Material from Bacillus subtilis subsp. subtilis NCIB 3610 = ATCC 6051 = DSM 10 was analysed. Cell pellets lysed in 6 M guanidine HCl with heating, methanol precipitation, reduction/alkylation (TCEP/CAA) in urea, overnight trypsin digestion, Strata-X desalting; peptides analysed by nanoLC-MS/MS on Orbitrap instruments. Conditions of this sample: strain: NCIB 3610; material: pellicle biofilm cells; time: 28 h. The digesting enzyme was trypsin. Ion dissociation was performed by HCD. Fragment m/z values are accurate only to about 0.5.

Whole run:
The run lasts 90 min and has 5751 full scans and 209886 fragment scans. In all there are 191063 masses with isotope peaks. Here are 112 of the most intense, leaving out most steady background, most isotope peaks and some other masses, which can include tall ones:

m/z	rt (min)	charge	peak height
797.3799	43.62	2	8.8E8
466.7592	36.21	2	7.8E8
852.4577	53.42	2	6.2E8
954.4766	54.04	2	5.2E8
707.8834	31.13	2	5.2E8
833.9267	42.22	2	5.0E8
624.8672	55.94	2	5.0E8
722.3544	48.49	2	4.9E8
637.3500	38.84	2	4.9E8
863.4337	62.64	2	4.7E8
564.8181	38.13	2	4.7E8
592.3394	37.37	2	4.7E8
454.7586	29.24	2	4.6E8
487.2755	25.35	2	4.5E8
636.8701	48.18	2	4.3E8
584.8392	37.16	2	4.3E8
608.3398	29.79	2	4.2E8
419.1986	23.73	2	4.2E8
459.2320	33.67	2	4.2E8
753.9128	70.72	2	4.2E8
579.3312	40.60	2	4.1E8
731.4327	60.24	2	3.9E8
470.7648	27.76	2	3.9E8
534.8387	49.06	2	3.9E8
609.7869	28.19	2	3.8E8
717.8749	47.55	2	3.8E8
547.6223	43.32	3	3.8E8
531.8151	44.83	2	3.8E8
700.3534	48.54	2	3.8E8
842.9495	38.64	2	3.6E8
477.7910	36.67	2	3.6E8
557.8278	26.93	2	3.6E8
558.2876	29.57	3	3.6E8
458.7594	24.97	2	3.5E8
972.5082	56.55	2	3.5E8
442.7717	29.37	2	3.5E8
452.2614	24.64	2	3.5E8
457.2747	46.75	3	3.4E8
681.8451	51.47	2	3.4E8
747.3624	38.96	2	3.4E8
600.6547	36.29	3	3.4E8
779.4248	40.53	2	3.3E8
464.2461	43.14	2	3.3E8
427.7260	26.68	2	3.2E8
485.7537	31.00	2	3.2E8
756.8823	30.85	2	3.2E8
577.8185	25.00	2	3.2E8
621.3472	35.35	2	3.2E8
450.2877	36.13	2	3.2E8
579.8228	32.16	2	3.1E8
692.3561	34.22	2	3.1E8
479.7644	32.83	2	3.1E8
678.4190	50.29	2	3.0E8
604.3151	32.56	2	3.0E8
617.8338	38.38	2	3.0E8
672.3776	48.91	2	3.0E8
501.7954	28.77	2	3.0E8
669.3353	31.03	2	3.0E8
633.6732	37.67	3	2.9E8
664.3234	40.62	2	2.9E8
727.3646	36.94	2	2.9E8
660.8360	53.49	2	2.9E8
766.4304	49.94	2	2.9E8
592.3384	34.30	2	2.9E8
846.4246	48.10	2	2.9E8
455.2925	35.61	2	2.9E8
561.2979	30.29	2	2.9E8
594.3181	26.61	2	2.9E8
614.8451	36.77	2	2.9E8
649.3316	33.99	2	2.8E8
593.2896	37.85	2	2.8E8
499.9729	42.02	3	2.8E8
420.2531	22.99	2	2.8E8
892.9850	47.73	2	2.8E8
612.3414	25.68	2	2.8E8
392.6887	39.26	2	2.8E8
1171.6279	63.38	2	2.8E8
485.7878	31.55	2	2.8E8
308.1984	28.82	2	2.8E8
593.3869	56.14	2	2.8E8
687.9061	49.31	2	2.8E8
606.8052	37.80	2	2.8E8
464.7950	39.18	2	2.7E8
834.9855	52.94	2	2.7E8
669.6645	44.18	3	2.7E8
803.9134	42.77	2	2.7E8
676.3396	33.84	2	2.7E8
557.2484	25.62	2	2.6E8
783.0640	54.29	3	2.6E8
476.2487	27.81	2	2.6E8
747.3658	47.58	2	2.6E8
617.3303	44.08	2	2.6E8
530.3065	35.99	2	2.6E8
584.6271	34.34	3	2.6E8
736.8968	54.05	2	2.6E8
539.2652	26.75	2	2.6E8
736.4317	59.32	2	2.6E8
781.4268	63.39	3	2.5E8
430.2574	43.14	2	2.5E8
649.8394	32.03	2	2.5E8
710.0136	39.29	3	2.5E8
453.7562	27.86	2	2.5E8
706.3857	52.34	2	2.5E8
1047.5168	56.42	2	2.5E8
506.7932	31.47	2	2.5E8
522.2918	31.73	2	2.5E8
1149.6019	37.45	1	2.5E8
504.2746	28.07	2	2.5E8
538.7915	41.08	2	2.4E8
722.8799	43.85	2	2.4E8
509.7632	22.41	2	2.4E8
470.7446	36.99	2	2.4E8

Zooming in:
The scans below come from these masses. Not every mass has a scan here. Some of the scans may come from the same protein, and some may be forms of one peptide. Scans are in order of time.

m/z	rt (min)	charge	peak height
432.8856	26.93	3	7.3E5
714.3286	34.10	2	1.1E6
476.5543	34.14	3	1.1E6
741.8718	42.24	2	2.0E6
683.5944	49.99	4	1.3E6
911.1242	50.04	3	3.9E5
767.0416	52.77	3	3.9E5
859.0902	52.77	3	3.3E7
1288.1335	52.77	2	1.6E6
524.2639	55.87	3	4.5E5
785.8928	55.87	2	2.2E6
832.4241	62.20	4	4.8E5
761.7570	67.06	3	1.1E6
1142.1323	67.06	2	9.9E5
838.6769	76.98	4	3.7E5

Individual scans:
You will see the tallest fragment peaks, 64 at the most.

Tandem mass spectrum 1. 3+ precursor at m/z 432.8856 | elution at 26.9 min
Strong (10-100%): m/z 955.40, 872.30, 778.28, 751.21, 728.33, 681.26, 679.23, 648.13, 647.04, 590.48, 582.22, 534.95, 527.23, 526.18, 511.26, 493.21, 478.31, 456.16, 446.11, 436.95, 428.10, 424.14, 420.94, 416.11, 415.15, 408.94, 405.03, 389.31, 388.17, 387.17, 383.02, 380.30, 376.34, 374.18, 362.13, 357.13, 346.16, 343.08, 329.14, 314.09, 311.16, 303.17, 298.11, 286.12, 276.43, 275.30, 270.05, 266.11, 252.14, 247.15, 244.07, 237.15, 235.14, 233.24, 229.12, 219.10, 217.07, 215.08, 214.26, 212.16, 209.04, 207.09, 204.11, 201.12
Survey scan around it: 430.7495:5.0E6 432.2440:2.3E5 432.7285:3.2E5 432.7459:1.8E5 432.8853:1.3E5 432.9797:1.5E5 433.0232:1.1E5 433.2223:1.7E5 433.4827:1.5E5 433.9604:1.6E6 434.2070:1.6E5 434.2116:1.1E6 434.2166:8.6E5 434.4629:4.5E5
Call: VEIDDDVHVAGK
Confidence: near certain, 99%
Also possible: none
Source protein: Uncharacterized protein YpmS (ypmS, P54179)
Identified fragments:
201.12  a2
204.11  y2
229.12  b2
314.09  a3
357.13  y4-NH3 or y10³⁺
374.18  y4
420.94  y8²⁺
478.31  y9²⁺
493.21  y5-H2O
511.26  y5
534.95  y10²⁺
955.40  y9

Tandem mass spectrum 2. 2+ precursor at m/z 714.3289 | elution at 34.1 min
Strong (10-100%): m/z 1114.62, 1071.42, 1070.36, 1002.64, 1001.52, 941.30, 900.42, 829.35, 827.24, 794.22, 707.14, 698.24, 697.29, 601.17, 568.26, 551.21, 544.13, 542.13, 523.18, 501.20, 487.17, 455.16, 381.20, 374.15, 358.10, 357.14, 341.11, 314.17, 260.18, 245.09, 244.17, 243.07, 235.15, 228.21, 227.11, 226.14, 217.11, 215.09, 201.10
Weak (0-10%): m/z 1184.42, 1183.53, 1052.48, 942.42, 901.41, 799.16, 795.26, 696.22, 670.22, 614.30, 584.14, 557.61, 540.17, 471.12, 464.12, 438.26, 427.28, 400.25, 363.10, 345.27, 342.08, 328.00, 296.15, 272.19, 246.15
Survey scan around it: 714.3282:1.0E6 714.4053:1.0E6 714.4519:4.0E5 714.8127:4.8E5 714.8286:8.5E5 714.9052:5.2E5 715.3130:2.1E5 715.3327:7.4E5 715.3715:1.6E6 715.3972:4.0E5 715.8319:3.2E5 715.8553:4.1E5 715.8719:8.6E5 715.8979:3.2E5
Call: DEIEFSYYHPK
Confidence: near certain, 99%
Also possible: none
Source protein: Uncharacterized protein YpmS (ypmS, P54179)
Identified fragments:
217.11  a2
226.14  y2-H2O
227.11  b2-H2O or y2-NH3
244.17  y2
245.09  b2
358.10  b3
363.10  y3-H2O
381.20  y3
471.12  y7²⁺
487.17  b4
544.13  y4
707.14  y5
794.22  y6
795.26  y6 M+1
941.30  y7
942.42  y7 M+1
1052.48  y8-H2O
1070.36  y8
1071.42  y8 M+1
1183.53  y9
1184.42  b9

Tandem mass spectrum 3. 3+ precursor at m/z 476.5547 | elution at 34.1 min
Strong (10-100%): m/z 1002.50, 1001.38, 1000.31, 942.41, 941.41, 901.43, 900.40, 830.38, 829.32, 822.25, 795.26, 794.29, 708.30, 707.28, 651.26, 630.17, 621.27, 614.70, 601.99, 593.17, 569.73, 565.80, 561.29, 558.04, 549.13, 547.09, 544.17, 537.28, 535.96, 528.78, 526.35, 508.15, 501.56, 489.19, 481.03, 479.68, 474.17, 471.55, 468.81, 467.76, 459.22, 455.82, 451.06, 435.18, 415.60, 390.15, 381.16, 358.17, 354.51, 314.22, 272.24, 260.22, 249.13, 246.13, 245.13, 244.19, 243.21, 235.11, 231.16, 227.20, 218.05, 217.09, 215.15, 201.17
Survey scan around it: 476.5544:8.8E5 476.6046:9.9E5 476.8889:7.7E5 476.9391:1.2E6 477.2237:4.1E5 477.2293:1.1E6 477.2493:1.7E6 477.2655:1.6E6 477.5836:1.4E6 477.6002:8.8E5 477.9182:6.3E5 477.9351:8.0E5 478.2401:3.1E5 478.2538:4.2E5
The same neutral mass as scan 2, in a different charge state and at about the same time. Shared peaks include scan 2's b3, y2, y3, y4, y5, y6, y7 and y7²⁺.
Call: DEIEFSYYHPK
Confidence: near certain, 99%
Also possible: none
Source protein: Uncharacterized protein YpmS (ypmS, P54179)
Identified fragments:
217.09  a2
227.20  y2-NH3 or b2-H2O
244.19  y2
245.13  b2
354.51  y5²⁺
358.17  b3
381.16  y3
471.55  y7²⁺
535.96  y8²⁺
544.17  y4
707.28  y5
794.29  y6
941.41  y7

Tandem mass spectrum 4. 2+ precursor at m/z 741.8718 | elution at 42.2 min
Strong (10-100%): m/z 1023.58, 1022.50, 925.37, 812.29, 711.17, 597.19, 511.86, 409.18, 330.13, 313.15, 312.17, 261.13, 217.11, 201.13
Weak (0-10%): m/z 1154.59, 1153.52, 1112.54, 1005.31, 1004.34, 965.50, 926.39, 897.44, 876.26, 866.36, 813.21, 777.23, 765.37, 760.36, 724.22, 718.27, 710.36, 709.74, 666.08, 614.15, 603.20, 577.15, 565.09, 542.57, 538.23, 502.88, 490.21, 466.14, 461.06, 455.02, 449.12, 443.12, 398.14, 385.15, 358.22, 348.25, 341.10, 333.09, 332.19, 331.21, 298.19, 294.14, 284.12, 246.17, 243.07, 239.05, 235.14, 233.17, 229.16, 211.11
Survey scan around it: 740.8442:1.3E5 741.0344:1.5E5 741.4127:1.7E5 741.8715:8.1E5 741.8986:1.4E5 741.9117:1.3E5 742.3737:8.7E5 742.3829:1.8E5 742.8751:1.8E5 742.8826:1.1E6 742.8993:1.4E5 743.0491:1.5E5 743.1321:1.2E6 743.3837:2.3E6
Call: LSEMPLTNGMYVK
Confidence: near certain, 99%
Also possible: none
Source protein: Uncharacterized protein YpmS (ypmS, P54179)
Identified fragments:
201.13  b2
229.16  y2-NH3
246.17  y2
312.17  b3-H2O
330.13  b3
409.18  y3
443.12  b4-H2O
461.06  b4
502.88  y9-H2O²⁺
511.86  y9²⁺
597.19  y5
711.17  y6
812.29  y7
813.21  y7 M+1
925.37  y8 or b9-H2O
1022.50  y9
1023.58  y9 M+1
1153.52  y10
1154.59  y10 M+1

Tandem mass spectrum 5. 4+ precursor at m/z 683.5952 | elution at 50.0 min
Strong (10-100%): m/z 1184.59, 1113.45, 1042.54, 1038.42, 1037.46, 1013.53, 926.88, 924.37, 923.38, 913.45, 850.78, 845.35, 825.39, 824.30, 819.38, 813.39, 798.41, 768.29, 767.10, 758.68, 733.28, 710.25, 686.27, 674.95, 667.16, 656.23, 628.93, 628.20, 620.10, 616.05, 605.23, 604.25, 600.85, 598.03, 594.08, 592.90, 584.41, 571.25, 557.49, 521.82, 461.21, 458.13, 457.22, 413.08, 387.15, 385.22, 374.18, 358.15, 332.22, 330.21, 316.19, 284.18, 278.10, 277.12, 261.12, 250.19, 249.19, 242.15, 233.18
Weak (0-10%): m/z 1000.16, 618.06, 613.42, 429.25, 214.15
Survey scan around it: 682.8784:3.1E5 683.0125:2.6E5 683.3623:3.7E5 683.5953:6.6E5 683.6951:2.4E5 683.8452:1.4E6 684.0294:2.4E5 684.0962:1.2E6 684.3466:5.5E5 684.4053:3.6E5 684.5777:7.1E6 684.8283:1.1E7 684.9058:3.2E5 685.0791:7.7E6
Call: YLPPYVFYGVNYAAAEDISHSAKR
Confidence: near certain, 99%
Also possible: none
Source protein: General stress protein 14 (ywrO, P80871)
Identified fragments:
249.19  a2
277.12  b2
374.18  y3 or b3
457.22  y8²⁺
461.21  y4
521.82  y9²⁺
557.49  y10²⁺
592.90  y11²⁺
628.20  y12²⁺
710.25  y13²⁺
733.28  b6
767.10  y14²⁺
798.41  y7
819.38  y22³⁺
845.35  b15²⁺ or y16²⁺
913.45  y8
926.88  y17²⁺
1000.16  y18²⁺
1042.54  y9
1113.45  y10
1184.59  y11

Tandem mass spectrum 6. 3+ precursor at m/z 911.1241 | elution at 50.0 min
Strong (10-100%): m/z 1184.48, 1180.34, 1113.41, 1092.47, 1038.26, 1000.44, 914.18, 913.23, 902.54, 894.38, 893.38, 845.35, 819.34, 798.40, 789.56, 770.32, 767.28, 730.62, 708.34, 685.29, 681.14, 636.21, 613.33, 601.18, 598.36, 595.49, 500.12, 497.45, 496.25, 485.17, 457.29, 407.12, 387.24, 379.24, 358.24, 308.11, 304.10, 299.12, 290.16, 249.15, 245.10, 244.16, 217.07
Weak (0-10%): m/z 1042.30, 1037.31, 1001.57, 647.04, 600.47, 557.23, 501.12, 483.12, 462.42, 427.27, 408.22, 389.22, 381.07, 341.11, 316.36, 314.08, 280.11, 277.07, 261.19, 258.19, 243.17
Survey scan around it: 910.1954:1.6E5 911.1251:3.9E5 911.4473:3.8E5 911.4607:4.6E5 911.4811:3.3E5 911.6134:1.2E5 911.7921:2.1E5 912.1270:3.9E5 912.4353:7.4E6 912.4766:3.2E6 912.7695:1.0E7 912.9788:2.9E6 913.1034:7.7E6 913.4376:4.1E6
Same neutral mass as scan 5, in a different charge state and at about the same time. The peaks in common include that scan's y7, y8, y8²⁺, y9, y10, y11, y14²⁺ and y22³⁺.
Call: YLPPYVFYGVNYAAAEDISHSAKR
Confidence: very likely, 90%
Also possible: none
Source protein: General stress protein 14 (ywrO, P80871)
Identified fragments:
249.15  a2
277.07  b2
457.29  y8²⁺
598.36  y5
685.29  y6
767.28  y14²⁺
798.40  y7
819.34  y22³⁺
845.35  b15²⁺ or y16²⁺
913.23  y8
1042.30  y9
1113.41  y10
1184.48  y11

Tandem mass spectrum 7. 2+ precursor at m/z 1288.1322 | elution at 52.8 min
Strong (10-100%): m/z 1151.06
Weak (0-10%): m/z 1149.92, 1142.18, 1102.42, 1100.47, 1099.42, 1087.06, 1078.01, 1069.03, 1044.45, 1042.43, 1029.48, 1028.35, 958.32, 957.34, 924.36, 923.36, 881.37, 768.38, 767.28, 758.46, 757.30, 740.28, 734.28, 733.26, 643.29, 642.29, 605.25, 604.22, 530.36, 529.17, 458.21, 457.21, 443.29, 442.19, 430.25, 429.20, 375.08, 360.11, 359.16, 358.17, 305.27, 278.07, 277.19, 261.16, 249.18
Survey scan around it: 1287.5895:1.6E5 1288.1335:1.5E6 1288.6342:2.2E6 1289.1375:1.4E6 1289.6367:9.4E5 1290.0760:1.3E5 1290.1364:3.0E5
Against scan 6, this peptide measures about 156.10 Da lighter. Shared peaks include that scan's b2. Moved by the same mass: scan 6's y5 to 442.19 (y4 here), y6 to 529.17 (y5 here), y7 to 642.29 (y6 here), y8 to 757.30 (y7 here).
Call: YLPPYVFYGVNYAAAEDISHSAK
Confidence: very likely, 90%
Also possible: none
Source protein: General stress protein 14 (ywrO, P80871)
Identified fragments:
249.18  a2
277.19  b2
442.19  y4
529.17  y5
642.29  y6
643.29  y6 M+1
757.30  y7
767.28  y15²⁺

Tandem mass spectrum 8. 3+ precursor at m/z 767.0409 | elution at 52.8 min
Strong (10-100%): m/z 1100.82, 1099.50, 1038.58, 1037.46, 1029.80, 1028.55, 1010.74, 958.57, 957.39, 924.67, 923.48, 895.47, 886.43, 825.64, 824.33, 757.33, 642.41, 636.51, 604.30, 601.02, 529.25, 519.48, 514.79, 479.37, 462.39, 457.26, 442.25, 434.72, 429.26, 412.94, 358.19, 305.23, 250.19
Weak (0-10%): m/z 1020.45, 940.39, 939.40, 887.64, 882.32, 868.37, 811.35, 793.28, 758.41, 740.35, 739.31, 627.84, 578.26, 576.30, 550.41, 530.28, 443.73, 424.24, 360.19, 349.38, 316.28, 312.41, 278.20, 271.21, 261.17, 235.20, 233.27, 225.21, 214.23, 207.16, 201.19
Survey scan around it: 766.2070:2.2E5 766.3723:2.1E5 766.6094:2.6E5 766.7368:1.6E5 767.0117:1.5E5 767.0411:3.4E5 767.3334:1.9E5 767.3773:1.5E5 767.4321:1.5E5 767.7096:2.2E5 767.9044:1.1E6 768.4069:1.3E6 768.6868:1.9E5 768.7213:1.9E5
Against scan 7, the neutral mass is about 276.15 Da lighter. The two peak together, so the shorter may have broken off the longer in the ion source. Recurring here: that scan's y4, y5, y6 and y7.
Call: PPYVFYGVNYAAAEDISHSAK
Confidence: near certain, 99%
Also possible: none
Source protein: General stress protein 14 (ywrO, P80871)
Identified fragments:
201.19  y2-NH3
305.23  y3
358.19  b3
424.24  y4-H2O
429.26  a4
442.25  y4
443.73  y8²⁺
457.26  b4
462.39  b8²⁺
479.37  y9²⁺
514.79  y10²⁺
529.25  y5
530.28  y5 M+1
550.41  y11²⁺
576.30  a5
601.02  b10²⁺
604.30  b5
636.51  b11²⁺
642.41  y6
739.31  y7-H2O or a6
740.35  y7-NH3
757.33  y7
758.41  y7 M+1
824.33  b7
868.37  y8-H2O
886.43  y8
895.47  a8
923.48  b8
924.67  b8 M+1
939.40  y9-H2O
957.39  y9
958.57  y9 M+1
1020.45  b9-NH3
1028.55  y10
1037.46  b9
1038.58  b9 M+1
1099.50  y11

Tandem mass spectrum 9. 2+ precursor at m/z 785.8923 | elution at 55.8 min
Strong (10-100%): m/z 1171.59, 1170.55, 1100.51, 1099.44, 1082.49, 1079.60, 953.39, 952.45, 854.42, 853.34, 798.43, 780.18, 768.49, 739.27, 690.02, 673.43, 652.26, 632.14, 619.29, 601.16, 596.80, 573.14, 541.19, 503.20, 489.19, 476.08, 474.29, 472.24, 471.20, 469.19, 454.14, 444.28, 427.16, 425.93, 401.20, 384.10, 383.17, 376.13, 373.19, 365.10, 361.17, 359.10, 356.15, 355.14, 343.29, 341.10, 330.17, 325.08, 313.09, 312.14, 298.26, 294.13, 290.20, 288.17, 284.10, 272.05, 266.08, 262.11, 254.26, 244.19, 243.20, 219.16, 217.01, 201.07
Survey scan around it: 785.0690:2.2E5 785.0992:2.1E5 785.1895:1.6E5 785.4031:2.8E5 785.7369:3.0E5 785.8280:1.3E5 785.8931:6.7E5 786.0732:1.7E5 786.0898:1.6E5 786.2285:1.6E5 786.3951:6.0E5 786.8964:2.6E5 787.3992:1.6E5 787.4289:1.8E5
Call: ESLAAFVNSYLNDK
Confidence: near certain, 99%
Also possible: none
Source protein: Uncharacterized protein YpmS (ypmS, P54179)
Identified fragments:
217.01  b2
262.11  y2
312.14  b3-H2O
330.17  b3
359.10  y3-NH3
373.19  a4
376.13  y3
383.17  b4-H2O
384.10  b4-H2O M+1
401.20  b4
427.16  y7²⁺
444.28  a5
454.14  b5-H2O
471.20  y4-H2O
472.24  b5
489.19  y4
601.16  b6-H2O
619.29  b6
652.26  y5
739.27  y6
853.34  y7
854.42  y7 M+1
952.45  y8
953.39  y8 M+1
1082.49  b10
1099.44  y9
1100.51  y9 M+1
1170.55  y10
1171.59  y10 M+1

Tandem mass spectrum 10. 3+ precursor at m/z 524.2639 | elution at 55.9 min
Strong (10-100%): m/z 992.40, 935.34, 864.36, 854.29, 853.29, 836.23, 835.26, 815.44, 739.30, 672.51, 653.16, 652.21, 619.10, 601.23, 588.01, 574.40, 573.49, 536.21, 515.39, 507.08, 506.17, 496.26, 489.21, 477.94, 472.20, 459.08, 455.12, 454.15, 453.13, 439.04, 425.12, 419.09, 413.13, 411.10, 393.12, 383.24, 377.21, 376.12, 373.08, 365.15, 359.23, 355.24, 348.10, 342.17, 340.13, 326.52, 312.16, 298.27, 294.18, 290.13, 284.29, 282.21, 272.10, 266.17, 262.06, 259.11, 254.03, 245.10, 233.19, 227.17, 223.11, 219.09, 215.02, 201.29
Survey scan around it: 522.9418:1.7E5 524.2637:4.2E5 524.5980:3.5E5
The same neutral mass as scan 9, at another charge and at about the same time. Recurring here: scan 9's b5, b6, y2, y3, y4, y5, y6 and y7.
Call: ESLAAFVNSYLNDK
Confidence: near certain, 99%
Also possible: none
Source protein: Uncharacterized protein YpmS (ypmS, P54179)
Identified fragments:
245.10  y4²⁺ or y2-NH3
262.06  y2
376.12  y3
454.15  b5-H2O
455.12  b5-H2O M+1
472.20  b5
489.21  y4
601.23  b6-H2O
619.10  b6
652.21  y5
653.16  y5 M+1
739.30  y6
853.29  y7
854.29  y7 M+1
935.34  y8-NH3

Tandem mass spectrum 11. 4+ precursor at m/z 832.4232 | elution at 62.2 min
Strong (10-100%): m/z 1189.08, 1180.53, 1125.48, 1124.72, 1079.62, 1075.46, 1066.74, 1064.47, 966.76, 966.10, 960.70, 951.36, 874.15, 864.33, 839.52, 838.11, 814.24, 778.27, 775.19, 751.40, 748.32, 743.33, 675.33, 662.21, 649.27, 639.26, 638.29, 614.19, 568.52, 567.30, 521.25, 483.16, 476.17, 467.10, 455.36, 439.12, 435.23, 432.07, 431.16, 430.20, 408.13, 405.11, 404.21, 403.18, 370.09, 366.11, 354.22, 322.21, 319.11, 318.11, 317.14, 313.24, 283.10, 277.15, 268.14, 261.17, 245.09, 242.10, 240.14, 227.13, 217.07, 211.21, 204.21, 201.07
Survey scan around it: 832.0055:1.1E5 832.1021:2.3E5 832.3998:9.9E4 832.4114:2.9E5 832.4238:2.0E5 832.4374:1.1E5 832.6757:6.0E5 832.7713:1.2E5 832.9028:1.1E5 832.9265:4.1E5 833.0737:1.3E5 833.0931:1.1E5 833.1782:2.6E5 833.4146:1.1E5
Call: YPGIPFYLQVGNDDVHTTDDQSLIAHLLGK
Confidence: near certain, 99%
Also possible: none
Source protein: 7-carboxy-7-deazaguanine synthase (queE, O31677)
Identified fragments:
261.17  b2
317.14  y3
318.11  b3
403.18  a4
430.20  y4
431.16  b4
432.07  b4 M+1
567.30  y5
638.29  y6
639.26  y6 M+1
675.33  b6
751.40  y7
951.36  b8
1075.46  y20²⁺
1079.62  y10
1124.72  y21²⁺ or b20²⁺

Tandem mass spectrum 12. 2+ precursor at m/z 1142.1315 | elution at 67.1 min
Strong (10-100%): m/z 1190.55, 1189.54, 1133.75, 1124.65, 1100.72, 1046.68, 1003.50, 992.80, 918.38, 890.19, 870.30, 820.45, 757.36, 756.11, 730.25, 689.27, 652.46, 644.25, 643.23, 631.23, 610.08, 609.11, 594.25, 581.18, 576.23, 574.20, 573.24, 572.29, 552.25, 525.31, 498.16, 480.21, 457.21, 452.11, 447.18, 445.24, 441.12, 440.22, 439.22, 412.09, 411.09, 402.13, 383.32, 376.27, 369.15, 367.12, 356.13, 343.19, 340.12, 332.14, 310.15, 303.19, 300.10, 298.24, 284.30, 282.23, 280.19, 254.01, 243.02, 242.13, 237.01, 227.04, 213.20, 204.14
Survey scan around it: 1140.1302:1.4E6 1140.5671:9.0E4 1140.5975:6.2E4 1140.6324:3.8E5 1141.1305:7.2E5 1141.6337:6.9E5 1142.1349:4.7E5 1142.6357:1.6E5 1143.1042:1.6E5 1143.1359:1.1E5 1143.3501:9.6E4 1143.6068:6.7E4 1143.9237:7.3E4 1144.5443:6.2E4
Call: GIPVLEIFGPTIQGEGMVIGQK
Confidence: very likely, 90%
Also possible: none
Source protein: 7-carboxy-7-deazaguanine synthase (queE, O31677)
Identified fragments:
332.14  y3
367.12  b4
445.24  y4
480.21  b5
609.11  b6
918.38  y9
1046.68  y10
1124.65  b11

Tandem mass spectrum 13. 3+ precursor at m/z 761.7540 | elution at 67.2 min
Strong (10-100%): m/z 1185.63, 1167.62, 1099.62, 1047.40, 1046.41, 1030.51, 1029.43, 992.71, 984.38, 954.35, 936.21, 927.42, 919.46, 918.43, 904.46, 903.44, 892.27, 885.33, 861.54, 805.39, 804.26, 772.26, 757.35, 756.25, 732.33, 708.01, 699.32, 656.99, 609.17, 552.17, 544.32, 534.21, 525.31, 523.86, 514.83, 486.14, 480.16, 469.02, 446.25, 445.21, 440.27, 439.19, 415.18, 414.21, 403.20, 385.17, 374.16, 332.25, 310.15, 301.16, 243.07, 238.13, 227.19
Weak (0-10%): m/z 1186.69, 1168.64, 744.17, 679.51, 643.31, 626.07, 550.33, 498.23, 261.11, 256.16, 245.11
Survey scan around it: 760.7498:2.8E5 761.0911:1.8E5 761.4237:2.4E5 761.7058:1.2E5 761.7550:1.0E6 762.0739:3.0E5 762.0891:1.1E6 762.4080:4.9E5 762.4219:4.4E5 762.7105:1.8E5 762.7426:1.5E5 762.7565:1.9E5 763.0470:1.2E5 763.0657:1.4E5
The same neutral mass as scan 12, at another charge and at about the same time. The peaks in common include scan 12's y3, y4, y9 and y10.
Call: GIPVLEIFGPTIQGEGMVIGQK
Confidence: near certain, 99%
Also possible: none
Source protein: 7-carboxy-7-deazaguanine synthase (queE, O31677)
Identified fragments:
332.25  y3
445.21  y4
446.25  y4 M+1
523.86  y10²⁺
544.32  y5
679.51  y13²⁺
708.01  y14²⁺
732.33  y7
861.54  y8 or b17-H2O²⁺
918.43  y9
919.46  y9 M+1
1029.43  y10-NH3
1030.51  y10-NH3 M+1
1046.41  y10
1047.40  y10 M+1

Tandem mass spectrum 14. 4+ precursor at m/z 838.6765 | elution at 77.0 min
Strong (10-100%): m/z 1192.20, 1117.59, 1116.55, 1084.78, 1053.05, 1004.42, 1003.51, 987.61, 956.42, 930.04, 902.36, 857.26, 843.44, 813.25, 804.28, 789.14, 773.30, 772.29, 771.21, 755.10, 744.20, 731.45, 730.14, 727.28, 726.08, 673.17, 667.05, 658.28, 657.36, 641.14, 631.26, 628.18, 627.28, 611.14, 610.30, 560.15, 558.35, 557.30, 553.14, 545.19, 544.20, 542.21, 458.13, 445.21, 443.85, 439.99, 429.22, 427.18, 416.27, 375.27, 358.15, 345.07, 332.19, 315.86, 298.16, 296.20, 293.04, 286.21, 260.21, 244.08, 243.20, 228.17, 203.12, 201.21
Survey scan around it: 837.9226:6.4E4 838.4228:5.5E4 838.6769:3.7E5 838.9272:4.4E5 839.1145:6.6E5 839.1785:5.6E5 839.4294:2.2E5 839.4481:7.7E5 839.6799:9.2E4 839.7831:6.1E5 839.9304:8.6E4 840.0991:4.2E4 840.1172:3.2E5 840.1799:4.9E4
Call: LSIPISFVLNYMDSFYELPSFVHVHPGDK
Confidence: near certain, 99%
Also possible: none
Source protein: Uncharacterized protein YpmS (ypmS, P54179)
Identified fragments:
201.21  b2
244.08  y2-H2O
286.21  a3
296.20  b3-H2O
416.27  y4
553.14  y5
610.30  y11²⁺
667.05  y12²⁺
731.45  y13²⁺
813.25  y14²⁺
930.04  y16²⁺
987.61  y17²⁺
1053.05  y18²⁺
1084.78  b10

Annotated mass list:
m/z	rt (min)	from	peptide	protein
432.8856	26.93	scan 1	VEIDDDVHVAGK	ypmS
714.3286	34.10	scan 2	DEIEFSYYHPK	ypmS
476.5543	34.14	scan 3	DEIEFSYYHPK	ypmS
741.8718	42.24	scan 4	LSEMPLTNGMYVK	ypmS
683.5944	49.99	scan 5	YLPPYVFYGVNYAAAEDISHSAKR	ywrO
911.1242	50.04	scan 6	YLPPYVFYGVNYAAAEDISHSAKR	ywrO
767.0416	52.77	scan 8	PPYVFYGVNYAAAEDISHSAK	ywrO
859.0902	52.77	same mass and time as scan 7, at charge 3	YLPPYVFYGVNYAAAEDISHSAK	ywrO
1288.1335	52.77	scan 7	YLPPYVFYGVNYAAAEDISHSAK	ywrO
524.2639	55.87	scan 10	ESLAAFVNSYLNDK	ypmS
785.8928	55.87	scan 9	ESLAAFVNSYLNDK	ypmS
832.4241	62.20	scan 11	YPGIPFYLQVGNDDVHTTDDQSLIAHLLGK	queE
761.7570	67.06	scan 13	GIPVLEIFGPTIQGEGMVIGQK	queE
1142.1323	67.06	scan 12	GIPVLEIFGPTIQGEGMVIGQK	queE
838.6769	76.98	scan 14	LSIPISFVLNYMDSFYELPSFVHVHPGDK	ypmS

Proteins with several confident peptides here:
- Scans 1, 2, 3, 4, 9, 10 and 14: 5 peptides of Uncharacterized protein YpmS (ypmS, P54179). These scans cover residues 52-65, 74-85, 121-149, 155-167 and 176-186 of its 187 residues.
- Scans 5, 6, 7 and 8: 3 peptides of General stress protein 14 (ywrO, P80871). These scans cover residues 142-165 of its 175 residues.
- Scans 11, 12 and 13: 2 peptides of 7-carboxy-7-deazaguanine synthase (queE, O31677). These scans cover residues 4-25 and 180-209 of its 243 residues.